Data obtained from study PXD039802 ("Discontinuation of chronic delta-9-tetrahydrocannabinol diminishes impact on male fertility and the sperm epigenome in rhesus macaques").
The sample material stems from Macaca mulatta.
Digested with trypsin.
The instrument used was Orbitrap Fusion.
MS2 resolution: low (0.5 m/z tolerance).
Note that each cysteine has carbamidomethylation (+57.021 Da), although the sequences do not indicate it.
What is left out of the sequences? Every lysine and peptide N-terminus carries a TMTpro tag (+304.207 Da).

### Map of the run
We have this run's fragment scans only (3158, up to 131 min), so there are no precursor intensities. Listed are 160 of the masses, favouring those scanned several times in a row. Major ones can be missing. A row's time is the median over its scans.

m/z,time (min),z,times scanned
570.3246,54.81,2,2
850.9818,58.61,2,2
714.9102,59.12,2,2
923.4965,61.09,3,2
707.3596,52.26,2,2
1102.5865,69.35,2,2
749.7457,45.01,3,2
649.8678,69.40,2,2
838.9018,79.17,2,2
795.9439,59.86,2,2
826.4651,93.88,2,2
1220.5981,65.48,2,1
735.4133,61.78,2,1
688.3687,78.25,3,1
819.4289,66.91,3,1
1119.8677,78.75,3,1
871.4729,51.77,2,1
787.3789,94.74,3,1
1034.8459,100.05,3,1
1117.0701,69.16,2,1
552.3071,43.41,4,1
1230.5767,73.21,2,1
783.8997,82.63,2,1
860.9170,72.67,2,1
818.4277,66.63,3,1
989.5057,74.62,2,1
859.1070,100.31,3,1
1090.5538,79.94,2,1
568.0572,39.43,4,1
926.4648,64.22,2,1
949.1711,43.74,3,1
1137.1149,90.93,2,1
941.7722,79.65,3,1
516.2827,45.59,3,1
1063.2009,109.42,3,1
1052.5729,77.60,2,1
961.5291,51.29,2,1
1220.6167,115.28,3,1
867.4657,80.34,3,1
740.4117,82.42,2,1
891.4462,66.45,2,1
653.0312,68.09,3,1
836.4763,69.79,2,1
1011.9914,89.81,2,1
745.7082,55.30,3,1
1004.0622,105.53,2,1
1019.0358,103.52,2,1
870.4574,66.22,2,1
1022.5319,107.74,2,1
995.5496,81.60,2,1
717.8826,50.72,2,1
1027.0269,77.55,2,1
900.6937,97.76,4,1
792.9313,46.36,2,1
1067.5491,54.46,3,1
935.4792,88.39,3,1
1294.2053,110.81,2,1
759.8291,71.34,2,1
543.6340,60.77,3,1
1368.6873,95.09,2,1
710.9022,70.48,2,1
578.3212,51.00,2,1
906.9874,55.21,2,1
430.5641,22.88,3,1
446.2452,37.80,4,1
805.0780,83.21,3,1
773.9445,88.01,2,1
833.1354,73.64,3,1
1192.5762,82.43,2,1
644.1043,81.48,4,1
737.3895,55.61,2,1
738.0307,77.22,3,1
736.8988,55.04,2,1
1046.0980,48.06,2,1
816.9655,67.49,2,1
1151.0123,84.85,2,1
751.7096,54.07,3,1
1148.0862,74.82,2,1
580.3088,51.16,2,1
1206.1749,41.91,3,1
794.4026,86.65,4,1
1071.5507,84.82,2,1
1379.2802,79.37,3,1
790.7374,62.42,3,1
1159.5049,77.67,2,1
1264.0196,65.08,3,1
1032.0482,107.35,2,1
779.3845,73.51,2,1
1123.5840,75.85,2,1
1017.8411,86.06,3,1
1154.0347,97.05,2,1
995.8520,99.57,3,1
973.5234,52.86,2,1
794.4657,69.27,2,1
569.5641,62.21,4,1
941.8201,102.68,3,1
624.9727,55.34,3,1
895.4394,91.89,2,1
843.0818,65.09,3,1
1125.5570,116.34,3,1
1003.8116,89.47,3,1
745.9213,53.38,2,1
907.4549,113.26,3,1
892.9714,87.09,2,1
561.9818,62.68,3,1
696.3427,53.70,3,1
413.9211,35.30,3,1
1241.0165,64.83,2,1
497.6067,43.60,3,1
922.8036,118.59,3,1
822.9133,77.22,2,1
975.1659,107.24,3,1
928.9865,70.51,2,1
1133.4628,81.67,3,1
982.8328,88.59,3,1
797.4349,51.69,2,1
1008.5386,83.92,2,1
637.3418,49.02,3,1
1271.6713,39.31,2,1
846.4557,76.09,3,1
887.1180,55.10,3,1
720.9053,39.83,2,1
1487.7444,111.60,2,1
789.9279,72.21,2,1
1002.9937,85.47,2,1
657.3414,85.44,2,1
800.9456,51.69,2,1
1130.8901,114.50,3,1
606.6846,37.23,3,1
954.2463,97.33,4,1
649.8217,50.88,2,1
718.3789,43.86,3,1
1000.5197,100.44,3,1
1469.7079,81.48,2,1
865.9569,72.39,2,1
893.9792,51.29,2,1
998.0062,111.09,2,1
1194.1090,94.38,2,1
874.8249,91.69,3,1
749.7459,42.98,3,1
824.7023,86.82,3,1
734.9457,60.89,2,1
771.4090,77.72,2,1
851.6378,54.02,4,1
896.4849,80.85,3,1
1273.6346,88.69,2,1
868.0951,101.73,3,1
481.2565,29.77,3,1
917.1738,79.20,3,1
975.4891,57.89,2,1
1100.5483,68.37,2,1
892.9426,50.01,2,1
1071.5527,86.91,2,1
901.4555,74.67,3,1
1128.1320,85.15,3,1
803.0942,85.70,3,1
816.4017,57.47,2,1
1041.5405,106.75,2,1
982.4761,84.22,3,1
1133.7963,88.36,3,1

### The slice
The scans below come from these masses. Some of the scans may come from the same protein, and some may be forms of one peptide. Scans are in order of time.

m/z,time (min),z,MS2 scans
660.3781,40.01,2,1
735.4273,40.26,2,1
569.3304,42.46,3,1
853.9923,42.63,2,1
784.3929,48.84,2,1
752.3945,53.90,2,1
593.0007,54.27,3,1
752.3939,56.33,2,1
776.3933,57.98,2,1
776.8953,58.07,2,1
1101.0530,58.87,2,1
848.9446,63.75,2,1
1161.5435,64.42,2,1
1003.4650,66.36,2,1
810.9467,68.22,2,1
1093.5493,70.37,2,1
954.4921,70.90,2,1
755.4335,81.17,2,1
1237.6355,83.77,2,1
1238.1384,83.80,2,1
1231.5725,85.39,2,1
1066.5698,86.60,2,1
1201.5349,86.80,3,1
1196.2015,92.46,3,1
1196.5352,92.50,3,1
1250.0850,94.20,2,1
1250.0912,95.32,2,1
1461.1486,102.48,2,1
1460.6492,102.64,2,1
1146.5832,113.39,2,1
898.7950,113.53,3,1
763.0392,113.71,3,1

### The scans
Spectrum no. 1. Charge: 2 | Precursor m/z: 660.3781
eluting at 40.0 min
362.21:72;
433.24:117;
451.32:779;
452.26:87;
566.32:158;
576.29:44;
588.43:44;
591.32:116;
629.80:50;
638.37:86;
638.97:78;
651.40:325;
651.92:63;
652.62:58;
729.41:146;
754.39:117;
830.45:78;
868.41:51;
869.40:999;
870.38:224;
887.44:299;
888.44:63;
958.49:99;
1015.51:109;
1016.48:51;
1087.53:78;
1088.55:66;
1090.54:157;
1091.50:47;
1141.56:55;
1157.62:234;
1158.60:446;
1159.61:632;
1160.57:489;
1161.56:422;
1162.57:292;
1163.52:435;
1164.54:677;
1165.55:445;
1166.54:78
Ions assigned: 451.32 = y_1 +K; 566.32 = y_2 +D; 729.41 = y_3 +Y; 830.45 = y_4 +T; 887.44 = y_5 +G; 958.49 = y_6 +A; 362.21 = b_1 +G; 433.24 = b_2 +A; 591.32 = b_4 +GT; 754.39 = b_5 +Y; 869.40 = b_6 +D; 651.40 = precursor-H2O^2+; 452.26 = y_1 13C; 888.44 = y_5 13C
Peptide call: GAGTYDK
Assignment confidence: near certain
Protein: Tubulin polymerization promoting protein family member 2 (TPPP2, F7GL65)

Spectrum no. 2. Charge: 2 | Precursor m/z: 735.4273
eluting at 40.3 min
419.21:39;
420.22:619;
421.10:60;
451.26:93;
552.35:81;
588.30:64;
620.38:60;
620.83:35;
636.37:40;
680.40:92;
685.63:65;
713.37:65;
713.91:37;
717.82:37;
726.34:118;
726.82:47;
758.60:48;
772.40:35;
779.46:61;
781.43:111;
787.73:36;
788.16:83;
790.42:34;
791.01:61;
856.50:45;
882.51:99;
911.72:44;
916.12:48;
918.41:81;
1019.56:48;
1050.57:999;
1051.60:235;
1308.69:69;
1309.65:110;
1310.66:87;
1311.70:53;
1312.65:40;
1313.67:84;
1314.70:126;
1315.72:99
Ions assigned: 451.26 = y_1 +K; 552.35 = y_2 +T; 680.40 = y_4 +GA; 781.43 = y_5 +T; 882.51 = y_6 +T; 1050.57 = y_8 +PA; 420.22 = b_1 +D; 588.30 = b_3 +PA; 790.42 = b_5 +TT; 918.41 = b_7 +GA; 1019.56 = b_8 +T; 772.40 = b_5-H2O; 726.34 = precursor-H2O^2+; 421.10 = b_1 13C; 1051.60 = y_8 13C
Peptide call: DPATTGATK
Assignment confidence: near certain
Protein: Tubulin polymerization promoting protein family member 2 (TPPP2, F7GL65)

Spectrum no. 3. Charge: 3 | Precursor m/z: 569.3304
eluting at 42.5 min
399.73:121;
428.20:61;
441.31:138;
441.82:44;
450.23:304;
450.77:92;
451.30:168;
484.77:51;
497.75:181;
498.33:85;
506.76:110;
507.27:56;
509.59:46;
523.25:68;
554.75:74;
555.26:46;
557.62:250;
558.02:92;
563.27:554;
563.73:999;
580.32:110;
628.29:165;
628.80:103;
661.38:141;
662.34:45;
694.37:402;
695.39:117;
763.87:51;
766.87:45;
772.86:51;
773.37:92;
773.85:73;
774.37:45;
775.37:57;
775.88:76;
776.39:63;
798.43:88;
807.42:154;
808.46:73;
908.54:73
Ions assigned: 451.30 = y_1 +K; 580.32 = y_2 +E; 694.37 = y_3 +N; 807.42 = y_4 +L; 908.54 = y_5 +T; 523.25 = y_6^2+ +H; 661.38 = b_3 +QVE; 798.43 = b_4 +H; 399.73 = b_4^2+; 450.23 = b_5^2+ +T; 506.76 = b_6^2+ +L; 441.31 = b_5-H2O^2+; 497.75 = b_6-H2O^2+; 554.75 = b_7-H2O^2+; 628.29 = b_8^2+ or y_8-H2O^2+; 662.34 = b_3 13C; 695.39 = y_3 13C; 808.46 = y_4 13C
Peptide call: QVEHTLNEK
Assignment confidence: near certain
Protein: cAMP-dependent protein kinase catalytic subunit gamma (PRKACG, O62846)

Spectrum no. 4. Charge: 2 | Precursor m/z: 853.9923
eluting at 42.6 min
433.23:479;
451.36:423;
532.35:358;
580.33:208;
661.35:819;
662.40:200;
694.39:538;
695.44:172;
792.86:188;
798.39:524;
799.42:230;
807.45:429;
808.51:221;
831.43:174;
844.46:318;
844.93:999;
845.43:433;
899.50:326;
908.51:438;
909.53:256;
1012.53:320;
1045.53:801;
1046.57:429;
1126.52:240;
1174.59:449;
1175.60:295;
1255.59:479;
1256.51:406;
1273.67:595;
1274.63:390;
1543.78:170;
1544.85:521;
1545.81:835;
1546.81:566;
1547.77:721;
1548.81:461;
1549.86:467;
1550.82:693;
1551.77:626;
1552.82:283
Ions assigned: 451.36 = y_1 +K; 580.33 = y_2 +E; 694.39 = y_3 +N; 807.45 = y_4 +L; 908.51 = y_5 +T; 1045.53 = y_6 +H; 1174.59 = y_7 +E; 1273.67 = y_8 +V; 433.23 = b_1 +Q; 532.35 = b_2 +V; 661.35 = b_3 +E; 798.39 = b_4 +H; 899.50 = b_5 +T; 1012.53 = b_6 +L; 1126.52 = b_7 +N; 1255.59 = b_8 +E; 844.46 = precursor-H2O^2+; 845.43 = precursor-NH3^2+; 662.40 = b_3 13C; 695.44 = y_3 13C; 799.42 = b_4 13C; 808.51 = y_4 13C; 909.53 = y_5 13C; 1046.57 = y_6 13C; 1175.60 = y_7 13C; 1256.51 = b_8 13C; 1274.63 = y_8 13C
Peptide call: QVEHTLNEK isolated at M+1
Assignment confidence: near certain
Protein: cAMP-dependent protein kinase catalytic subunit gamma (PRKACG, O62846)

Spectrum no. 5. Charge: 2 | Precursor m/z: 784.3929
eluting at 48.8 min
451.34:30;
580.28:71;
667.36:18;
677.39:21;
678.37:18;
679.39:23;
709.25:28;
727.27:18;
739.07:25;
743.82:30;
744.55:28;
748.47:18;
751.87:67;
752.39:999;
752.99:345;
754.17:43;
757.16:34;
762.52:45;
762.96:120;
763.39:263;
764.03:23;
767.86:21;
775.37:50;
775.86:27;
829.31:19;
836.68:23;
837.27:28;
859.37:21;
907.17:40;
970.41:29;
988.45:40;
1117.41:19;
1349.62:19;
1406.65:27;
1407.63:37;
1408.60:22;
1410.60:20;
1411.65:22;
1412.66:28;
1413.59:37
Ions assigned: 451.34 = y_1 +K; 859.37 = y_4 +NFM[+15.9949]; 988.45 = y_5 +E; 709.25 = b_3 +CDE; 970.41 = b_5 +NF; 1117.41 = b_6 +M[+15.9949]; 775.37 = precursor-H2O^2+
Peptide call: CDENFM[+15.9949]K
Assignment confidence: very likely
Protein: Complement decay-accelerating factor (CD55, A0A1D5QPW5)

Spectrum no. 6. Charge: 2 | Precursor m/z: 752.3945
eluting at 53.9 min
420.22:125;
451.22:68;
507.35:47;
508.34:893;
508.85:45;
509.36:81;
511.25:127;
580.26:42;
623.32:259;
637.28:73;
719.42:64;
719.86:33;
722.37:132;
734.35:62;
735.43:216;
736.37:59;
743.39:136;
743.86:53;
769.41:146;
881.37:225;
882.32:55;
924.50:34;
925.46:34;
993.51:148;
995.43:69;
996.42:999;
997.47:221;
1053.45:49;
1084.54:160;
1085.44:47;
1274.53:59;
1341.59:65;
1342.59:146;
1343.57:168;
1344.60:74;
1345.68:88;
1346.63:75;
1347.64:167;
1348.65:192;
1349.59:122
Ions assigned: 451.22 = y_1 +K; 508.34 = y_2 +G; 623.32 = y_3 +D; 924.50 = y_6 +GIM; 1084.54 = y_7 +C; 420.22 = b_1 +D; 580.26 = b_2 +C; 637.28 = b_3 +G; 881.37 = b_5 +IM; 996.42 = b_6 +D; 1053.45 = b_7 +G; 722.37 = a_4; 743.39 = precursor-H2O^2+; 882.32 = b_5 13C; 997.47 = b_6 13C; 1085.44 = y_7 13C
Peptide call: DCGIMDGK
Assignment confidence: near certain
Protein: Tubulin polymerization promoting protein family member 2 (TPPP2, F7GL65)

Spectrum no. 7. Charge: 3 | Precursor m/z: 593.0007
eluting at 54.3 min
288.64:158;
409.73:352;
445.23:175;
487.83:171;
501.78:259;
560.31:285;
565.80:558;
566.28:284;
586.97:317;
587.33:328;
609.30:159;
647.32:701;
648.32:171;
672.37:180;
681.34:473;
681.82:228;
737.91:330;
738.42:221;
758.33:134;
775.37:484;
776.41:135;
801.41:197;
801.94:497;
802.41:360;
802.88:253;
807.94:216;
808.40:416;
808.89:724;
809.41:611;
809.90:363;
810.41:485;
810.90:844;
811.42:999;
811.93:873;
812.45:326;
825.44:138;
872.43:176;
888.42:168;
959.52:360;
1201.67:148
Ions assigned: 560.31 = y_5; 647.32 = y_6 +S; 775.37 = y_7 +Q; 888.42 = y_8 +L; 959.52 = y_9 +A; 1201.67 = y_11 +LE; 288.64 = b_2^2+ +RD; 409.73 = b_4^2+ +LE; 501.78 = b_6^2+ +AL; 565.80 = b_7^2+ +Q; 609.30 = b_8^2+ +S; 681.34 = b_10^2+ +SG; 737.91 = b_11^2+ +L; 801.94 = b_12^2+ +Q; 758.33 = y_7-NH3; 801.41 = b_4-NH3; 872.43 = b_5-NH3; 445.23 = b_5^2+ or y_8^2+; 672.37 = b_3-NH3 or b_10-H2O^2+; 587.33 = precursor-H2O^3+; 648.32 = y_6 13C; 776.41 = y_7 13C
Peptide call: RDLEALQSSGLQR
Assignment confidence: near certain
Protein: Prominin 2 (PROM2, A0A5F8ALX6)

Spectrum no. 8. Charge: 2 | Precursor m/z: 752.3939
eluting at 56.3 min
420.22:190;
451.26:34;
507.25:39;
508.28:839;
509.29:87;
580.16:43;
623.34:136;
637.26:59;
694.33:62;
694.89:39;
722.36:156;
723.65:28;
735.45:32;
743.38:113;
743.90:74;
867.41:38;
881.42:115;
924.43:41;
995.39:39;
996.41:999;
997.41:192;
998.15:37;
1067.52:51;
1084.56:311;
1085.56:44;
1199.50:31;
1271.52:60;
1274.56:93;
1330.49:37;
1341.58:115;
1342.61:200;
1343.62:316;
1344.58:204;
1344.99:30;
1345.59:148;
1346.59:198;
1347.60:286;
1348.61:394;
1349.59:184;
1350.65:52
Same precursor as scan 6, but 2 min later. Shared peaks include that scan's b_3, b_5, b_6, y_1, y_2, y_3, y_6 and y_7.
Ions assigned: 451.26 = y_1 +K; 508.28 = y_2 +G; 623.34 = y_3 +D; 867.41 = y_5 +IM; 924.43 = y_6 +G; 1084.56 = y_7 +C; 420.22 = b_1 +D; 580.16 = b_2 +C; 637.26 = b_3 +G; 881.42 = b_5 +IM; 996.41 = b_6 +D; 1067.52 = y_7-NH3; 722.36 = a_4; 743.38 = precursor-H2O^2+; 509.29 = y_2 13C; 997.41 = b_6 13C; 1085.56 = y_7 13C
Peptide call: DCGIMDGK
Assignment confidence: near certain
Protein: Tubulin polymerization promoting protein family member 2 (TPPP2, F7GL65)

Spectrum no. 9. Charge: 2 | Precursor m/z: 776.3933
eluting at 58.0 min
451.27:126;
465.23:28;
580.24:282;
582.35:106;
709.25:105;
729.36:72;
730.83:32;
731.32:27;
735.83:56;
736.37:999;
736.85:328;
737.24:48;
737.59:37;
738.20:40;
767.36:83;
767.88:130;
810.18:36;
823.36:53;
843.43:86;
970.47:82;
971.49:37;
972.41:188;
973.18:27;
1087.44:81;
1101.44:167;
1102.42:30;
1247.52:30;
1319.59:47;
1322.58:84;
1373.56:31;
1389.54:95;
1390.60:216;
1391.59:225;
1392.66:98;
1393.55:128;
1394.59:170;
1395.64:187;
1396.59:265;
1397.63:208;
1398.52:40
Against scan 5, this peptide measures about 16.00 Da lighter. The peaks in common include scan 5's b_3, b_5 and y_1. Shifted by that mass: scan 5's b_6 to 1101.44, y_4 to 843.43, y_5 to 972.41.
Ions assigned: 451.27 = y_1 +K; 582.35 = y_2 +M; 729.36 = y_3 +F; 843.43 = y_4 +N; 972.41 = y_5 +E; 1087.44 = y_6 +D; 465.23 = b_1 +C; 580.24 = b_2 +D; 709.25 = b_3 +E; 823.36 = b_4 +N; 970.47 = b_5 +F; 1101.44 = b_6 +M; 767.36 = precursor-H2O^2+; 971.49 = b_5 13C; 1102.42 = b_6 13C
Peptide call: CDENFMK
Assignment confidence: near certain
Protein: Complement decay-accelerating factor (CD55, A0A1D5QPW5)

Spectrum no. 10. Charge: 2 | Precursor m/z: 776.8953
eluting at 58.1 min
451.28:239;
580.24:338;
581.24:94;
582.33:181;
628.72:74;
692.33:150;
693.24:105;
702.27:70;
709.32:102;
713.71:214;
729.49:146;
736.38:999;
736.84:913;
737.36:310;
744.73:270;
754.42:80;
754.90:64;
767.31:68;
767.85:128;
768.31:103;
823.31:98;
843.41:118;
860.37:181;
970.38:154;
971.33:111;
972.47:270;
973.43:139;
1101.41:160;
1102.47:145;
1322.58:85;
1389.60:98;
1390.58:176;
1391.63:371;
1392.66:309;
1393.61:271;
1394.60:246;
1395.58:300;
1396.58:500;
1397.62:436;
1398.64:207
Ions assigned: 451.28 = y_1 +K; 582.33 = y_2 +M; 729.49 = y_3 +F; 843.41 = y_4 +N; 972.47 = y_5 +E; 580.24 = b_2 +CD; 709.32 = b_3 +E; 823.31 = b_4 +N; 970.38 = b_5 +F; 1101.41 = b_6 +M; 767.31 = precursor-H2O^2+; 768.31 = precursor-NH3^2+; 581.24 = b_2 13C; 971.33 = b_5 13C; 973.43 = y_5 13C
Peptide call: CDENFMK isolated at M+1
Assignment confidence: near certain
Protein: Complement decay-accelerating factor (CD55, A0A1D5QPW5)

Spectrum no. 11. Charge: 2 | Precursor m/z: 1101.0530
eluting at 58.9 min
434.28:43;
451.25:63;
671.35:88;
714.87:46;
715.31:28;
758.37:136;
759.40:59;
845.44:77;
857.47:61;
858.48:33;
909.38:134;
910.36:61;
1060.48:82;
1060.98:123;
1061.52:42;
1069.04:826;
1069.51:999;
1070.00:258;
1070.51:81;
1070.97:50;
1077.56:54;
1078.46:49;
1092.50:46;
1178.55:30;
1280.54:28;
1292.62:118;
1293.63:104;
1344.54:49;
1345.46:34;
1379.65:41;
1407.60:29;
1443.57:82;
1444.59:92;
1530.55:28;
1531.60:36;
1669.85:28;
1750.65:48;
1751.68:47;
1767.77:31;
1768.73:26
Ions assigned: 451.25 = y_1 +K; 671.35 = y_3 +GY; 758.37 = y_4 +S; 857.47 = y_5 +V; 1077.56 = y_7 +GY; 1178.55 = y_8 +T; 1292.62 = y_9 +N; 1407.60 = y_10 +D; 1767.77 = y_13 +VM[+15.9949]N; 909.38 = b_5; 1344.54 = b_9; 1443.57 = b_10 +V; 1530.55 = b_11 +S; 1750.65 = b_13 +GY; 1060.48 = y_7-NH3; 759.40 = y_4 13C; 858.48 = y_5 13C; 910.36 = b_5 13C; 1293.63 = y_9 13C; 1345.46 = b_9 13C; 1444.59 = b_10 13C; 1751.68 = b_13 13C; 1768.73 = y_13 13C
Peptide call: EVM[+15.9949]NDNTGYVSGYK
Assignment confidence: near certain
Protein: Tubulin polymerization promoting protein family member 2 (TPPP2, F7GL65)

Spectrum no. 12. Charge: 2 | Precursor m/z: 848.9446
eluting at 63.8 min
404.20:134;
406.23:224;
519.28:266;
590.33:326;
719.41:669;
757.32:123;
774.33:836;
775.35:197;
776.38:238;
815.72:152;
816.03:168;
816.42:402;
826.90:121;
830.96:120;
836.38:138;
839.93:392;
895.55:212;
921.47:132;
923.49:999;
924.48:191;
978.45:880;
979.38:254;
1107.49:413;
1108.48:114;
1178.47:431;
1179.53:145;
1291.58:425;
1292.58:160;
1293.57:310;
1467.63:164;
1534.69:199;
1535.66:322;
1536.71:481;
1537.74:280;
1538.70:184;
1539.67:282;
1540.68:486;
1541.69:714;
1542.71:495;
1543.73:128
Ions assigned: 404.20 = y_4; 774.33 = y_8; 921.47 = y_9 +F; 978.45 = y_10 +G; 1107.49 = y_11 +E; 1178.47 = y_12 +A; 1291.58 = y_13 +L; 406.23 = b_1 +T; 519.28 = b_2 +L; 590.33 = b_3 +A; 719.41 = b_4 +E; 776.38 = b_5 +G; 923.49 = b_6 +F; 1293.57 = b_10; 757.32 = y_8-NH3; 895.55 = a_6; 839.93 = precursor-H2O^2+; 775.35 = y_8 13C; 924.48 = b_6 13C; 979.38 = y_10 13C; 1108.48 = y_11 13C; 1179.53 = y_12 13C; 1292.58 = y_13 13C
Peptide call: TLAEGFPGSEAASR
Assignment confidence: near certain
Protein: Prominin 2 (PROM2, A0A5F8ALX6)

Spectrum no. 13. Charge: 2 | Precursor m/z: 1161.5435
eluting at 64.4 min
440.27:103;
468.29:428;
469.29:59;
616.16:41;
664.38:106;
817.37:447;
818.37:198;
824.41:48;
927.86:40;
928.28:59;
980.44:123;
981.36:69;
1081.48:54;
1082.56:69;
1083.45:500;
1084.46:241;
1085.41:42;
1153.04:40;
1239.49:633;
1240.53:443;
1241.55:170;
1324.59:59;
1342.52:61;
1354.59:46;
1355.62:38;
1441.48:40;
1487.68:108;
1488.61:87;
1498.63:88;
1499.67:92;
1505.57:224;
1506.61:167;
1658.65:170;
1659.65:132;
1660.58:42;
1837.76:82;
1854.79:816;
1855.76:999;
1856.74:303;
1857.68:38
Ions assigned: 817.37 = y_7; 980.44 = y_8 +Y; 1081.48 = y_9 +T; 1239.49 = y_11 +GT; 1354.59 = y_12 +D; 1441.48 = y_13 +S; 1498.63 = y_14 +G; 1658.65 = y_15 +C; 1854.79 = y_17 +PV; 927.86 = y_17^2+; 468.29 = b_1 +Y; 664.38 = b_3 +PV; 824.41 = b_4 +C; 1083.45 = b_7 +GSD; 1342.52 = b_10 +GTT; 1505.57 = b_11 +Y; 616.16 = y_5-NH3; 1837.76 = y_17-NH3; 1324.59 = b_10-H2O; 1487.68 = b_11-H2O; 440.27 = a_1; 469.29 = b_1 13C; 818.37 = y_7 13C; 981.36 = y_8 13C; 1084.46 = b_7 13C; 1240.53 = y_11 13C; 1355.62 = y_12 13C; 1488.61 = b_11-H2O 13C; 1499.67 = y_14 13C; 1506.61 = b_11 13C; 1659.65 = y_15 13C; 1855.76 = y_17 13C
Peptide call: YPVCGSDGTTYPSGCQLR
Assignment confidence: near certain
Protein: Insulin-like growth factor-binding protein 7 (IGFBP7, F6QI33)

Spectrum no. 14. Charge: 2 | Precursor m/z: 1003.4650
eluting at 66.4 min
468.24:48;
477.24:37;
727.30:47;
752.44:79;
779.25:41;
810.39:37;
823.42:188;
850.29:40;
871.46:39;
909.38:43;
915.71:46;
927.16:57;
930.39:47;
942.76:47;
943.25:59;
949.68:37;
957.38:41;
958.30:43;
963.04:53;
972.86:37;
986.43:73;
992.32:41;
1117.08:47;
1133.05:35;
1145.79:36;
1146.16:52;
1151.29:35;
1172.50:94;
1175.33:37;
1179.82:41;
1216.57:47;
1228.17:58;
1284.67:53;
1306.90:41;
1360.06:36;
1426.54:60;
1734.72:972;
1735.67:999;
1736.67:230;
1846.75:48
Ions assigned: 468.24 = b_1 +Y; 1172.50 = b_8; 1734.72 = b_13; 1735.67 = b_13 13C
Peptide call: YISGFGNECASEDPR
Assignment confidence: very likely
Protein: Homogentisate 1,2-dioxygenase (HGD, A0A1D5Q9P7)

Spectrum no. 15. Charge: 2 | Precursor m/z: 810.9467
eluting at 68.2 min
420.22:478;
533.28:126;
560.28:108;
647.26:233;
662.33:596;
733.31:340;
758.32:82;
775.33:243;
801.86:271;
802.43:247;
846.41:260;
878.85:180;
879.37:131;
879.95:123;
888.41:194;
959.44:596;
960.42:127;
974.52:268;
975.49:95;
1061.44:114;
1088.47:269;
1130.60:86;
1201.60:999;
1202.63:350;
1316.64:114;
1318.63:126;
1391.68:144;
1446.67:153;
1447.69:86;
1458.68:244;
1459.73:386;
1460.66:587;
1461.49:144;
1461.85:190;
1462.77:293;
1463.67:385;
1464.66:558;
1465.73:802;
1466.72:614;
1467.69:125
Against scan 7, the neutral mass is about 156.10 Da lighter. The peaks in common include that scan's y_5, y_6, y_7, y_8, y_9 and y_11.
Ions assigned: 560.28 = y_5; 647.26 = y_6 +S; 775.33 = y_7 +Q; 888.41 = y_8 +L; 959.44 = y_9 +A; 1088.47 = y_10 +E; 1201.60 = y_11 +L; 420.22 = b_1 +D; 533.28 = b_2 +L; 662.33 = b_3 +E; 733.31 = b_4 +A; 846.41 = b_5 +L; 974.52 = b_6 +Q; 1061.44 = b_7 +S; 1318.63 = b_10 +SGL; 1446.67 = b_11 +Q; 758.32 = y_7-NH3; 1130.60 = b_8-H2O; 801.86 = precursor-H2O^2+; 960.42 = y_9 13C; 975.49 = b_6 13C; 1202.63 = y_11 13C; 1447.69 = b_11 13C
Peptide call: DLEALQSSGLQR
Assignment confidence: near certain
Protein: Prominin 2 (PROM2, A0A5F8ALX6)

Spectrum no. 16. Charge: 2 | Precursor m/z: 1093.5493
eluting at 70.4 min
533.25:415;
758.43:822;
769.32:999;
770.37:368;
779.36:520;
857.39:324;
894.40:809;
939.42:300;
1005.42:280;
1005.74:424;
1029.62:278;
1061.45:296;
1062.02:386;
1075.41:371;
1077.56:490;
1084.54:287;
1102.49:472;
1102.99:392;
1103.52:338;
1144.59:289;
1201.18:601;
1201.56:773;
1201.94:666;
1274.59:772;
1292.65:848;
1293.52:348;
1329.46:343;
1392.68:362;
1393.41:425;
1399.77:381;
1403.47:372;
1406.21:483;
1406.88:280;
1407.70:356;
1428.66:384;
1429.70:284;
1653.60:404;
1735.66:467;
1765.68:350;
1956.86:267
Compared with scan 11, the neutral mass is about 15.01 Da lighter. Recurring here: scan 11's y_4, y_5, y_7, y_9 and y_10. Shifted by that mass: scan 11's b_5 to 894.40, b_9 to 1329.46, b_10 to 1428.66, b_13 to 1735.66.
Ions assigned: 758.43 = y_4; 857.39 = y_5 +V; 1077.56 = y_7 +GY; 1292.65 = y_9 +NT; 1407.70 = y_10 +D; 1653.60 = y_12 +MN[+0.9840]; 533.25 = b_2 +EV; 779.36 = b_4 +MN[+0.9840]; 894.40 = b_5 +D; 1329.46 = b_9; 1428.66 = b_10 +V; 1735.66 = b_13 +SGY; 1084.54 = precursor-H2O^2+; 1293.52 = y_9 13C; 1429.70 = b_10 13C
Peptide call: EVMN[+0.9840]DNTGYVSGYK
Assignment confidence: near certain
Protein: Tubulin polymerization promoting protein family member 2 (TPPP2, F7GL65)

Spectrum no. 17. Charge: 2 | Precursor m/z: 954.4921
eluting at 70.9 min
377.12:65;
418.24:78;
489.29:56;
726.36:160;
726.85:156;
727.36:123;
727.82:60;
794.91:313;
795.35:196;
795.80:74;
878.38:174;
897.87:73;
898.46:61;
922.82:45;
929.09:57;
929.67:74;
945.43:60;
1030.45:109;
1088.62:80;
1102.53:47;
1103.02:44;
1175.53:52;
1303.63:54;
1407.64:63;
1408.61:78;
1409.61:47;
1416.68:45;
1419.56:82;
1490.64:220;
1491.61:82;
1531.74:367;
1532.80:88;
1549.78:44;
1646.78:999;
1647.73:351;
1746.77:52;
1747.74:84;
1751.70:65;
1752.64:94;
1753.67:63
Ions assigned: 377.12 = y_3 +N[+0.9840]SR; 1030.45 = y_10; 1419.56 = y_13 +TCQ; 1490.64 = y_14 +A; 418.24 = b_1 +I; 489.29 = b_2 +A; 878.38 = b_5 +TCQ; 1088.62 = b_7 +PL; 1175.53 = b_8 +S; 1303.63 = b_10 +GA; 1416.68 = b_11 +L; 1531.74 = b_12 +D; 1646.78 = b_13 +N[+0.9840]; 945.43 = precursor-H2O^2+; 1491.61 = y_14 13C; 1532.80 = b_12 13C; 1647.73 = b_13 13C
Peptide call: IATCQPLSGALDN[+0.9840]SR
Assignment confidence: near certain
Protein: Prominin 2 (PROM2, A0A5F8ALX6)

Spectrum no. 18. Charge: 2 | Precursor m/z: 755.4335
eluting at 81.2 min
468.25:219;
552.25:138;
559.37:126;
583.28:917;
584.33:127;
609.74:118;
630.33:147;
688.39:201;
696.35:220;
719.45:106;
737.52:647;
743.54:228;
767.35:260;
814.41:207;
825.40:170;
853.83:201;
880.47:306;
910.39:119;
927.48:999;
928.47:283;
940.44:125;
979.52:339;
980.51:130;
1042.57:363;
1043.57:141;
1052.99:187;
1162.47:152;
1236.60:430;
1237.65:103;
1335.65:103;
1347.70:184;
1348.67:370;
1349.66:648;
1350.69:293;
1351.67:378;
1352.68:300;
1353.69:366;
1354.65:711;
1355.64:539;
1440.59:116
Ions assigned: 630.33 = y_5; 743.54 = y_6 +L; 814.41 = y_7 +A; 927.48 = y_8 +I; 1042.57 = y_9 +D; 468.25 = b_1 +Y; 583.28 = b_2 +D; 696.35 = b_3 +I; 767.35 = b_4 +A; 880.47 = b_5 +L; 979.52 = b_6 +V; 1236.60 = b_8 +QE; 1335.65 = b_9 +V; 584.33 = b_2 13C; 928.47 = y_8 13C; 980.51 = b_6 13C; 1043.57 = y_9 13C; 1237.65 = b_8 13C
Peptide call: YDIALVQEVR
Assignment confidence: very likely
Protein: Deoxyribonuclease (DNASE1, F7EHR8)

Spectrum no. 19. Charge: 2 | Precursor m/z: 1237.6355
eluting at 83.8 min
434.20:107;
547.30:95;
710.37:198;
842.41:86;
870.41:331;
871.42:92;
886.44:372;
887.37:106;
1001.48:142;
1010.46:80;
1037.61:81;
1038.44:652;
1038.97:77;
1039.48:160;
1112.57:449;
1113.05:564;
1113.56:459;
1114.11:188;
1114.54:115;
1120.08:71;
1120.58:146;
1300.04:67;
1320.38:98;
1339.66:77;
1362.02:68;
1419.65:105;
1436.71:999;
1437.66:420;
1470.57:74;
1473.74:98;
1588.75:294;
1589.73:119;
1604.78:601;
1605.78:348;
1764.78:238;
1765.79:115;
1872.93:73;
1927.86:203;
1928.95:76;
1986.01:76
Ions assigned: 886.44 = y_8; 1001.48 = y_9 +D; 1114.54 = y_10 +I; 1339.66 = y_12 +PQ; 1436.71 = y_13 +P; 1604.78 = y_15 +PA; 1764.78 = y_16 +C; 1927.86 = y_17 +Y; 434.20 = b_1 +E; 547.30 = b_2 +I; 710.37 = b_3 +Y; 870.41 = b_4 +C; 1038.44 = b_6 +PA; 1473.74 = b_10; 1588.75 = b_11 +D; 1872.93 = b_14 +NGI; 1986.01 = b_15 +I; 1419.65 = y_13-NH3; 842.41 = a_4; 1010.46 = a_6; 871.42 = b_4 13C; 887.37 = y_8 13C; 1437.66 = y_13 13C; 1589.73 = b_11 13C; 1605.78 = y_15 13C; 1765.79 = y_16 13C; 1928.95 = y_17 13C
Peptide call: EIYCPAPPQIDNGIIQGER
Assignment confidence: near certain
Protein: Complement decay-accelerating factor (CD55, A0A1D5QPW5)

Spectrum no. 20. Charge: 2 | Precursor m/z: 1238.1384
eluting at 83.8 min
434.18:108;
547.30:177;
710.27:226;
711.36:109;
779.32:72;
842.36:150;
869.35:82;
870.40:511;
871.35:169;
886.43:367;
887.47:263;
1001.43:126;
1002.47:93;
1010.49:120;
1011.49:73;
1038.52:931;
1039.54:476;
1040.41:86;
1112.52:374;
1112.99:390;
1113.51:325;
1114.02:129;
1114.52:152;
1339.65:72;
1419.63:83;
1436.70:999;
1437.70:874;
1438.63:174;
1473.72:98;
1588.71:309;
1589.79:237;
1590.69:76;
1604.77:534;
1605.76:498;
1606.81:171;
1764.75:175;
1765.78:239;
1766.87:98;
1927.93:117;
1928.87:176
Ions assigned: 886.43 = y_8; 1001.43 = y_9 +D; 1114.52 = y_10 +I; 1339.65 = y_12 +PQ; 1436.70 = y_13 +P; 1604.77 = y_15 +PA; 1764.75 = y_16 +C; 1927.93 = y_17 +Y; 434.18 = b_1 +E; 547.30 = b_2 +I; 710.27 = b_3 +Y; 870.40 = b_4 +C; 1038.52 = b_6 +PA; 1473.72 = b_10; 1588.71 = b_11 +D; 869.35 = y_8-NH3; 1419.63 = y_13-NH3; 842.36 = a_4; 1010.49 = a_6; 711.36 = b_3 13C; 871.35 = b_4 13C; 887.47 = y_8 13C; 1002.47 = y_9 13C; 1039.54 = b_6 13C; 1437.70 = y_13 13C; 1589.79 = b_11 13C; 1605.76 = y_15 13C
Peptide call: EIYCPAPPQIDNGIIQGER isolated at M+1
Assignment confidence: near certain
Protein: Complement decay-accelerating factor (CD55, A0A1D5QPW5)

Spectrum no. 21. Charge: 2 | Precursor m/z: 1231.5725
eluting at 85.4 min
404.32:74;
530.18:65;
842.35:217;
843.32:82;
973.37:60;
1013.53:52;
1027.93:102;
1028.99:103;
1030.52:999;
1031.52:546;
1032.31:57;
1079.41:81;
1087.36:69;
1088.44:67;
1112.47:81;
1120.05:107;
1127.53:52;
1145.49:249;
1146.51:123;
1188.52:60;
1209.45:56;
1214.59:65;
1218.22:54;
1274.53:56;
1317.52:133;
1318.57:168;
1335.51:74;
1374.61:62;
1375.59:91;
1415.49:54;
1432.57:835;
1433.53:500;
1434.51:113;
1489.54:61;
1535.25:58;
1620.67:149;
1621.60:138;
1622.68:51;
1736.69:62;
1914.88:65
Ions assigned: 530.18 = y_4; 1030.52 = y_9; 1145.49 = y_10 +N[+0.9840]; 1274.53 = y_11 +E; 1375.59 = y_12 +T; 1620.67 = y_14 +MN; 404.32 = b_1 +V; 842.35 = b_4 +YCD; 1087.36 = b_6 +MN; 1188.52 = b_7 +T; 1317.52 = b_8 +E; 1432.57 = b_9 +N[+0.9840]; 1489.54 = b_10 +G; 1013.53 = y_9-NH3; 1127.53 = y_10-H2O; 1415.49 = b_9-NH3; 1914.88 = b_14-H2O; 843.32 = b_4 13C; 1031.52 = y_9 13C; 1146.51 = y_10 13C; 1433.53 = b_9 13C; 1621.60 = y_14 13C
Peptide call: VYCDMNTEN[+0.9840]GGWTVIQNR
Assignment confidence: near certain
Protein: Fibrinogen beta chain (FGB, F6UZ87)

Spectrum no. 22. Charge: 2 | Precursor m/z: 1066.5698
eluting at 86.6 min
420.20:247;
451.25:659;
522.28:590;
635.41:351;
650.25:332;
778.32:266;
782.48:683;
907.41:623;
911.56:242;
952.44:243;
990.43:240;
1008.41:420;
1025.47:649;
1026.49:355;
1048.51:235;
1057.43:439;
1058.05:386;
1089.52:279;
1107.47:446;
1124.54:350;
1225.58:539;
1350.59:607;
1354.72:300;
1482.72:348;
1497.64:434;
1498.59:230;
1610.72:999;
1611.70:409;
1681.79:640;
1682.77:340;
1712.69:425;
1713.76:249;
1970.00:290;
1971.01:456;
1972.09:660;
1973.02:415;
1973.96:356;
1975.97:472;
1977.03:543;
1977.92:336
Ions assigned: 451.25 = y_1 +K; 522.28 = y_2 +A; 635.41 = y_3 +L; 782.48 = y_4 +F; 911.56 = y_5 +E; 1025.47 = y_6 +N; 1124.54 = y_7 +V; 1225.58 = y_8 +T; 1354.72 = y_9 +E; 1482.72 = y_10 +Q; 1712.69 = y_12 +TE; 420.20 = b_1 +D; 650.25 = b_3 +TE; 778.32 = b_4 +Q; 907.41 = b_5 +E; 1008.41 = b_6 +T; 1107.47 = b_7 +V; 1350.59 = b_9 +NE; 1497.64 = b_10 +F; 1610.72 = b_11 +L; 1681.79 = b_12 +A; 990.43 = b_6-H2O; 1089.52 = b_7-H2O; 1057.43 = precursor-H2O^2+; 1026.49 = y_6 13C; 1498.59 = b_10 13C; 1682.77 = b_12 13C; 1713.76 = y_12 13C
Peptide call: DTEQETVNEFLAK
Assignment confidence: near certain
Protein: cAMP-dependent protein kinase catalytic subunit gamma (PRKACG, O62846)

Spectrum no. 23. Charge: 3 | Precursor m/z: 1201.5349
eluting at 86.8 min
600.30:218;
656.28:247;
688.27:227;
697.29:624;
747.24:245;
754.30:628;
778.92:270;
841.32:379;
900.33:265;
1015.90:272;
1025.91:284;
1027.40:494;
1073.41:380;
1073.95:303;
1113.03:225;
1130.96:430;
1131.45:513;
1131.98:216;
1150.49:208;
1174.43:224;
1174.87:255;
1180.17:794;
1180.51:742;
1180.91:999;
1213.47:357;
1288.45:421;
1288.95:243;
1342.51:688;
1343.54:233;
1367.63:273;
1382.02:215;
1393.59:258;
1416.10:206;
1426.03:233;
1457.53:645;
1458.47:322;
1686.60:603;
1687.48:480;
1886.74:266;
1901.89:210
Ions assigned: 600.30 = y_5; 697.29 = y_6 +P; 754.30 = y_7 +G; 841.32 = y_8 +S; 1027.40 = y_9 +W; 1213.47 = y_11 +GE; 1342.51 = y_12 +E; 1457.53 = y_13 +D; 1686.60 = y_15 +ND; 1886.74 = y_17 +TV; 1393.59 = b_10; 778.92 = b_11^2+ +Y; 1015.90 = b_15^2+; 1073.41 = b_16^2+ +D; 1131.45 = b_17^2+ +D; 1288.45 = b_20^2+ +EGE; 1382.02 = b_21^2+ +W; 688.27 = b_10-H2O^2+; 900.33 = b_13-H2O^2+; 1416.10 = b_22-H2O^2+; 1343.54 = y_12 13C; 1458.47 = y_13 13C; 1687.48 = y_15 13C
Peptide call: GFTM[+15.9949]IGEHSIYCTVNDDEGEWSGPPPACR
Assignment confidence: very likely
Protein: Complement decay-accelerating factor (CD55, A0A1D5QPW5)

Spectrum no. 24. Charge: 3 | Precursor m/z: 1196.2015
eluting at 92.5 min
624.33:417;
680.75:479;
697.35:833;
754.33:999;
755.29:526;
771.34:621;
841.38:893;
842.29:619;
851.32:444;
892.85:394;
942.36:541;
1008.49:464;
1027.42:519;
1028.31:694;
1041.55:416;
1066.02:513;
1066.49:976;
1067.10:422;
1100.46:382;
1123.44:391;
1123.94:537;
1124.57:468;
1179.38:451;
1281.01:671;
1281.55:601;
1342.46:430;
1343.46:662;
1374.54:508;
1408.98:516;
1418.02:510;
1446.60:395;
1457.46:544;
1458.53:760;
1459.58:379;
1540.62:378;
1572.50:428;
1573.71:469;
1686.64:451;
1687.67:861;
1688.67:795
Compared with scan 23, the neutral mass is about 16.00 Da lighter. Shared peaks include scan 23's y_6, y_7, y_8, y_9, y_12, y_13 and y_15. Moved by the same mass, divided by the ion's charge: scan 23's b_17^2+ to 1123.44.
Ions assigned: 697.35 = y_6; 754.33 = y_7 +G; 841.38 = y_8 +S; 1027.42 = y_9 +W; 1342.46 = y_12 +EGE; 1457.46 = y_13 +D; 1572.50 = y_14 +D; 1686.64 = y_15 +N; 1540.62 = b_11; 1123.44 = b_17^2+; 1281.01 = b_20^2+ +EGE; 755.29 = y_7 13C; 842.29 = y_8 13C
Peptide call: GFTMIGEHSIYCTVNDDEGEWSGPPPACR
Assignment confidence: very likely
Protein: Complement decay-accelerating factor (CD55, A0A1D5QPW5)

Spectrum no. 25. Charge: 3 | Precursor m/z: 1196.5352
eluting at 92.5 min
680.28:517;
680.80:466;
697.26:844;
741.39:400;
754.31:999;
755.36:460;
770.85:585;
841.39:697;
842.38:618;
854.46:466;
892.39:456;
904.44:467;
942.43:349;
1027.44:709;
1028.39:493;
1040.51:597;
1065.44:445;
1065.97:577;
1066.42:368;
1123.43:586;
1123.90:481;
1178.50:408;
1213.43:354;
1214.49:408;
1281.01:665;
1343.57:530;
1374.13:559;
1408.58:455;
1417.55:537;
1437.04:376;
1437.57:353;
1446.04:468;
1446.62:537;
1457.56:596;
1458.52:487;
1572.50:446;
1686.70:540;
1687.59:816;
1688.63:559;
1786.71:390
Against scan 24, the neutral mass is about 1.00 Da heavier. Recurring here: that scan's b_17^2+, b_20^2+, y_6, y_7, y_8, y_9, y_13 and y_14.
Ions assigned: 697.26 = y_6; 754.31 = y_7 +G; 841.39 = y_8 +S; 1027.44 = y_9 +W; 1213.43 = y_11 +GE; 1457.56 = y_13 +DE; 1572.50 = y_14 +D; 1687.59 = y_15 +N[+0.9840]; 1786.71 = y_16 +V; 741.39 = b_4; 854.46 = b_5 +I; 1040.51 = b_7 +GE; 770.85 = b_11^2+; 1065.97 = b_16^2+; 1123.43 = b_17^2+ +D; 1281.01 = b_20^2+ +EGE; 1374.13 = b_21^2+ +W; 1417.55 = b_22^2+ +S; 1446.62 = b_23^2+ +G; 755.36 = y_7 13C; 1028.39 = y_9 13C; 1458.52 = y_13 13C; 1688.63 = y_15 13C
Peptide call: GFTMIGEHSIYCTVN[+0.9840]DDEGEWSGPPPACR
Assignment confidence: very likely
Protein: Complement decay-accelerating factor (CD55, A0A1D5QPW5)

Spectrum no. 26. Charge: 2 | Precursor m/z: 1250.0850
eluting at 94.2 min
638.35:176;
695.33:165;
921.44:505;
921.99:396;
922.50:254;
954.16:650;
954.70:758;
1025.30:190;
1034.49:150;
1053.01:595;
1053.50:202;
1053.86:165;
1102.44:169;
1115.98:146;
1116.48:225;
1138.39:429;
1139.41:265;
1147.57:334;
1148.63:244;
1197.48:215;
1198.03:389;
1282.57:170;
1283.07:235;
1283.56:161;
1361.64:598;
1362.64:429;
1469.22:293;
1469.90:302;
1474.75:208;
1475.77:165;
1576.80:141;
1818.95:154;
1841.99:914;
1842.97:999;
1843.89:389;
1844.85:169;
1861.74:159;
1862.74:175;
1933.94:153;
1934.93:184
Ions assigned: 1025.30 = y_8; 1138.39 = y_9 +L; 1861.74 = y_16; 638.35 = b_3 +YGL; 695.33 = b_4 +G; 1034.49 = b_7 +PQN; 1147.57 = b_8 +I; 1361.64 = b_10 +VD; 1474.75 = b_11 +L; 1818.95 = b_14 +TNE; 1933.94 = b_15 +D; 1115.98 = b_17^2+ +HC; 1198.03 = b_18^2+ +Y; 1139.41 = y_9 13C; 1148.63 = b_8 13C; 1362.64 = b_10 13C; 1475.77 = b_11 13C; 1862.74 = y_16 13C; 1934.93 = b_15 13C
Peptide call: YGLGPQNIVDLTNEDHCYS
Assignment confidence: very likely
Protein: Lipocalin 9 (LCN9, F7FKD8)

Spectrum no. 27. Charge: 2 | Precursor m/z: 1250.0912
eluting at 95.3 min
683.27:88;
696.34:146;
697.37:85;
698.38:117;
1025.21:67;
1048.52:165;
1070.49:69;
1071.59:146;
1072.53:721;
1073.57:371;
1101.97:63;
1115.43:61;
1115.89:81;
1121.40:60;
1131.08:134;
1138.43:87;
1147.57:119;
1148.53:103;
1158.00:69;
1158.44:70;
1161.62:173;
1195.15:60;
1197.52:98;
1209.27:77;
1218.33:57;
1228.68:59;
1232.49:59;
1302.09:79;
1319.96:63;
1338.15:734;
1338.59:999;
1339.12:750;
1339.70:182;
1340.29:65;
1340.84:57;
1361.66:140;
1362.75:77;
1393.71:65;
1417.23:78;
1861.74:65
The same precursor as scan 26. The peaks in common include scan 26's b_8, b_10, b_17^2+, y_8, y_9 and y_16.
Ions assigned: 1025.21 = y_8; 1138.43 = y_9 +L; 1861.74 = y_16; 1147.57 = b_8; 1361.66 = b_10 +VD; 1115.89 = b_17^2+; 1197.52 = b_18^2+ +Y; 1121.40 = y_9-NH3; 1228.68 = b_9-H2O; 1148.53 = b_8 13C; 1362.75 = b_10 13C
Peptide call: YGLGPQNIVDLTNEDHCYS
Assignment confidence: very likely
Protein: Lipocalin 9 (LCN9, F7FKD8)

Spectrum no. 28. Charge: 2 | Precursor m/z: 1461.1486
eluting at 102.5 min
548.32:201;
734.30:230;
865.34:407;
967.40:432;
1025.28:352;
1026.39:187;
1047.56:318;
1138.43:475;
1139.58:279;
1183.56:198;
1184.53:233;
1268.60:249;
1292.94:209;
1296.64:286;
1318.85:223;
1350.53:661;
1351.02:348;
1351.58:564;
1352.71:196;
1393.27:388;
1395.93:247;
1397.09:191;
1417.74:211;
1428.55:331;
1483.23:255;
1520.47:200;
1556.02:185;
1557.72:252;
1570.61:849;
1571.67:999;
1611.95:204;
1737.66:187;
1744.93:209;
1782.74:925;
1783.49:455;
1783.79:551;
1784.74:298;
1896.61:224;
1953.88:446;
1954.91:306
Ions assigned: 967.40 = y_7; 1570.61 = y_12; 1782.74 = y_14 +PD; 548.32 = b_2 +QD; 734.30 = b_4 +SV; 865.34 = b_5 +M; 1025.28 = b_6 +C; 1138.43 = b_7 +L; 1350.53 = b_9 +PD; 1953.88 = b_14; 1026.39 = b_6 13C; 1139.58 = b_7 13C; 1571.67 = y_12 13C; 1954.91 = b_14 13C
Peptide call: QDSVMCLPDSQWSDIEEFCNR isolated at M+1
Assignment confidence: very likely
Protein: Complement decay-accelerating factor (CD55, A0A1D5QPW5)

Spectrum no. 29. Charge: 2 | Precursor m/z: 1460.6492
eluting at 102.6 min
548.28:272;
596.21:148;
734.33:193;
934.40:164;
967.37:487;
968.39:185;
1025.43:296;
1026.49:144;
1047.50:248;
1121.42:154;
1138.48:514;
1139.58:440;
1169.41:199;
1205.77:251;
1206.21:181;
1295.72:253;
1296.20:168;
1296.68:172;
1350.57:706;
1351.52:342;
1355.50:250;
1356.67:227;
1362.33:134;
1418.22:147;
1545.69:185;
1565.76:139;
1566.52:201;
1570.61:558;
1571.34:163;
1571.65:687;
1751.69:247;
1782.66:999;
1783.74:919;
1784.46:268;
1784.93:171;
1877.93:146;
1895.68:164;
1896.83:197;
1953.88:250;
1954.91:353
Ions assigned: 596.21 = y_4; 967.37 = y_7 +IEE; 1169.41 = y_9 +SD; 1355.50 = y_10 +W; 1570.61 = y_12 +SQ; 1782.66 = y_14 +PD; 1895.68 = y_15 +L; 548.28 = b_2 +QD; 734.33 = b_4 +SV; 1025.43 = b_6 +MC; 1138.48 = b_7 +L; 1350.57 = b_9 +PD; 1565.76 = b_11 +SQ; 1751.69 = b_12 +W; 1953.88 = b_14 +SD; 1121.42 = b_7-NH3; 968.39 = y_7 13C; 1026.49 = b_6 13C; 1139.58 = b_7 13C; 1351.52 = b_9 13C; 1356.67 = y_10 13C; 1783.74 = y_14 13C; 1896.83 = y_15 13C; 1954.91 = b_14 13C
Peptide call: QDSVMCLPDSQWSDIEEFCNR
Assignment confidence: very likely
Protein: Complement decay-accelerating factor (CD55, A0A1D5QPW5)

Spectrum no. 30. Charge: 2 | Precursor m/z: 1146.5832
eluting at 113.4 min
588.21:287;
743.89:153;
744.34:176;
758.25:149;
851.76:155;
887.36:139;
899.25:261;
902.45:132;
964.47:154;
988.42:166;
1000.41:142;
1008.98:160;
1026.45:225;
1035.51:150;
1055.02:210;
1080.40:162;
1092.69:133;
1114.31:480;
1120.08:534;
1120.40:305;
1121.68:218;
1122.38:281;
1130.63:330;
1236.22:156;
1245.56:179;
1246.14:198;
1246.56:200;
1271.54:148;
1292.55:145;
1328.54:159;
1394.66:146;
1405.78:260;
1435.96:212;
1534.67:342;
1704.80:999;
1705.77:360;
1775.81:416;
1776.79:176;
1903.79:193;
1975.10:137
Ions assigned: 588.21 = y_6; 758.25 = y_8 +GL; 887.36 = y_9 +E; 1000.41 = y_10 +L; 1328.54 = y_13 +AQE; 964.47 = b_6; 1035.51 = b_7 +A; 1292.55 = b_9 +QE; 1405.78 = b_10 +L; 1534.67 = b_11 +E; 1704.80 = b_13 +GL; 1775.81 = b_14 +A; 1903.79 = b_15 +Q; 1705.77 = b_13 13C; 1776.79 = b_14 13C
Peptide call: TSTEQLAQELEGLAQAQGN
Assignment confidence: near certain
Protein: Prominin 2 (PROM2, A0A5F8ALX6)

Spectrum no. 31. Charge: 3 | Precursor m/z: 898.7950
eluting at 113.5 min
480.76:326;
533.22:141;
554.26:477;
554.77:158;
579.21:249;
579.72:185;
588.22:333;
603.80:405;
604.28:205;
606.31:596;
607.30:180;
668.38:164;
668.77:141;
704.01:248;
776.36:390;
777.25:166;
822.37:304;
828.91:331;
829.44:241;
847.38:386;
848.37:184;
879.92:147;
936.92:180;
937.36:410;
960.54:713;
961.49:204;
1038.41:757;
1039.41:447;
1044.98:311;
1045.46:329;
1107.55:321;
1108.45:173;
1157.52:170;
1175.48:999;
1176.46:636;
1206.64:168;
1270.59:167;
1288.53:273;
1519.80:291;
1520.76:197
Ions assigned: 606.31 = y_5; 822.37 = y_7 +TD; 937.36 = y_8 +D; 1038.41 = y_9 +T; 1175.48 = y_10 +H; 1288.53 = y_11 +I; 533.22 = b_2 +LD; 604.28 = b_3 +A; 776.36 = b_5 +GD; 847.38 = b_6 +A; 480.76 = b_7^2+ +L; 1107.55 = b_8 +F; 554.26 = b_8^2+; 1206.64 = b_9 +V; 603.80 = b_9^2+; 668.38 = b_10^2+ +E; 704.01 = b_11^2+ +A; 1519.80 = b_12 +I; 828.91 = b_13^2+ +H; 879.92 = b_14^2+ +T; 936.92 = b_15^2+ +D; 1045.46 = b_17^2+ +TD; 1157.52 = y_10-H2O; 1270.59 = y_11-H2O; 588.22 = y_10^2+ or y_5-H2O; 607.30 = y_5 13C; 777.25 = b_5 13C; 848.37 = b_6 13C; 1039.41 = y_9 13C; 1108.45 = b_8 13C; 1176.46 = y_10 13C; 1520.76 = b_12 13C
Peptide call: LDAGDALFVEAIHTDTDNFGIR
Assignment confidence: near certain
Protein: Phospholipase A1 member A (PLA1A, F6REC7)

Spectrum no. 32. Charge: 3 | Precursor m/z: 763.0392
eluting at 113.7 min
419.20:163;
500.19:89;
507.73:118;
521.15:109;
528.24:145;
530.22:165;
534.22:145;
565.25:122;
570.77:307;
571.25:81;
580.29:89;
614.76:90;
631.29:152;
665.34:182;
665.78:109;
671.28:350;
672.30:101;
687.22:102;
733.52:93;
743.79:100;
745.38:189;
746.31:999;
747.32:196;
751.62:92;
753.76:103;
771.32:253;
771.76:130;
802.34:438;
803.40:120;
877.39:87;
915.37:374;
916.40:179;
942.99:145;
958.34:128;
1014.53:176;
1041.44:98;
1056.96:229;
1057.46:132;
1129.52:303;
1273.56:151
Ions assigned: 534.22 = y_4; 671.28 = y_5 +H; 802.34 = y_6 +M; 915.37 = y_7 +I; 1014.53 = y_8 +V; 507.73 = y_8^2+; 1129.52 = y_9 +D; 565.25 = y_9^2+; 614.76 = y_10^2+ +V; 665.34 = y_11^2+ +T; 771.32 = y_13^2+ +PD; 419.20 = b_1 +N; 631.29 = b_3 +PD; 746.31 = b_4 +D; 958.34 = b_6 +PD; 1273.56 = b_9 +TVD; 743.79 = b_11^2+ +VI; 942.99 = b_14^2+ +MHM; 1056.96 = b_16^2+ +LD; 1041.44 = b_7-H2O; 570.77 = b_8-H2O^2+; 877.39 = b_13^2+ or y_15-H2O^2+; 672.30 = y_5 13C; 747.32 = b_4 13C; 803.40 = y_6 13C; 916.40 = y_7 13C
Peptide call: NPDDPDTVDVIMHMLDR
Assignment confidence: near certain
Protein: Filaggrin 2 (A0A5F8A465)

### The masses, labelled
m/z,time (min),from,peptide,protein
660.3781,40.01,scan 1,GAGTYDK,TPPP2
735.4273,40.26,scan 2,DPATTGATK,TPPP2
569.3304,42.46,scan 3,QVEHTLNEK,PRKACG
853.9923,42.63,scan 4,QVEHTLNEK isolated at M+1,PRKACG
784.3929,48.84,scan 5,CDENFM[+15.9949]K,CD55
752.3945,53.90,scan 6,DCGIMDGK,TPPP2
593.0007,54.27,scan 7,RDLEALQSSGLQR,PROM2
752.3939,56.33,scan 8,DCGIMDGK,TPPP2
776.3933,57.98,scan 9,CDENFMK,CD55
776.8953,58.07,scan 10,CDENFMK isolated at M+1,CD55
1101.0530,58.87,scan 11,EVM[+15.9949]NDNTGYVSGYK,TPPP2
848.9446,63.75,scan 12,TLAEGFPGSEAASR,PROM2
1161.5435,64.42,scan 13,YPVCGSDGTTYPSGCQLR,IGFBP7
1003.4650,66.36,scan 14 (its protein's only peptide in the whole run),YISGFGNECASEDPR,HGD (rests on one peptide)
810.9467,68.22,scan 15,DLEALQSSGLQR,PROM2
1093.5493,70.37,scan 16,EVMN[+0.9840]DNTGYVSGYK,TPPP2
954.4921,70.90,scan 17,IATCQPLSGALDN[+0.9840]SR,PROM2
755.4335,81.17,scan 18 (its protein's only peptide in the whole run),YDIALVQEVR,DNASE1 (rests on one peptide)
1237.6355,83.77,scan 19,EIYCPAPPQIDNGIIQGER,CD55
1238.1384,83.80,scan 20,EIYCPAPPQIDNGIIQGER isolated at M+1,CD55
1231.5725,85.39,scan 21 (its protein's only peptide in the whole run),VYCDMNTEN[+0.9840]GGWTVIQNR,FGB (rests on one peptide)
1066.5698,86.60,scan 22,DTEQETVNEFLAK,PRKACG
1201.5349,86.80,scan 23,GFTM[+15.9949]IGEHSIYCTVNDDEGEWSGPPPACR,CD55
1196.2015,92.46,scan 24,GFTMIGEHSIYCTVNDDEGEWSGPPPACR,CD55
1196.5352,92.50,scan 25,GFTMIGEHSIYCTVN[+0.9840]DDEGEWSGPPPACR,CD55
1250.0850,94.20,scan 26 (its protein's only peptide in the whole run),YGLGPQNIVDLTNEDHCYS,LCN9 (rests on one peptide)
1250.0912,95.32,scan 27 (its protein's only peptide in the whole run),YGLGPQNIVDLTNEDHCYS,LCN9 (rests on one peptide)
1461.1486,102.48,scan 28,QDSVMCLPDSQWSDIEEFCNR isolated at M+1,CD55
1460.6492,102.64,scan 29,QDSVMCLPDSQWSDIEEFCNR,CD55
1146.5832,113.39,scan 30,TSTEQLAQELEGLAQAQGN,PROM2
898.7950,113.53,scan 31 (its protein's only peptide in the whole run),LDAGDALFVEAIHTDTDNFGIR,PLA1A (rests on one peptide)
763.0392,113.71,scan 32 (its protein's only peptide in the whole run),NPDDPDTVDVIMHMLDR,Filaggrin 2 (A0A5F8A465) (rests on one peptide)

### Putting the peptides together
- Scans 1, 2, 6, 8, 11 and 16: 4 peptides of Tubulin polymerization promoting protein family member 2 (TPPP2, F7GL65). These scans cover residues 36-43, 102-110 and 147-167 of its 170 residues.
- Scans 3, 4 and 22: 2 peptides of cAMP-dependent protein kinase catalytic subunit gamma (PRKACG, O62846). These scans cover residues 9-21 and 84-92 of its 209 residues.
- Scans 5, 9, 10, 19, 20, 23, 24, 25, 28 and 29: 4 peptides of Complement decay-accelerating factor (CD55, A0A1D5QPW5). These scans cover residues 60-66, 71-91, 217-235 and 251-279 of its 566 residues.
- Scans 7, 12, 15, 17 and 30: 5 peptides of Prominin 2 (PROM2, A0A5F8ALX6). These scans cover residues 386-399, 604-616, 633-651 and 753-767 of its 834 residues.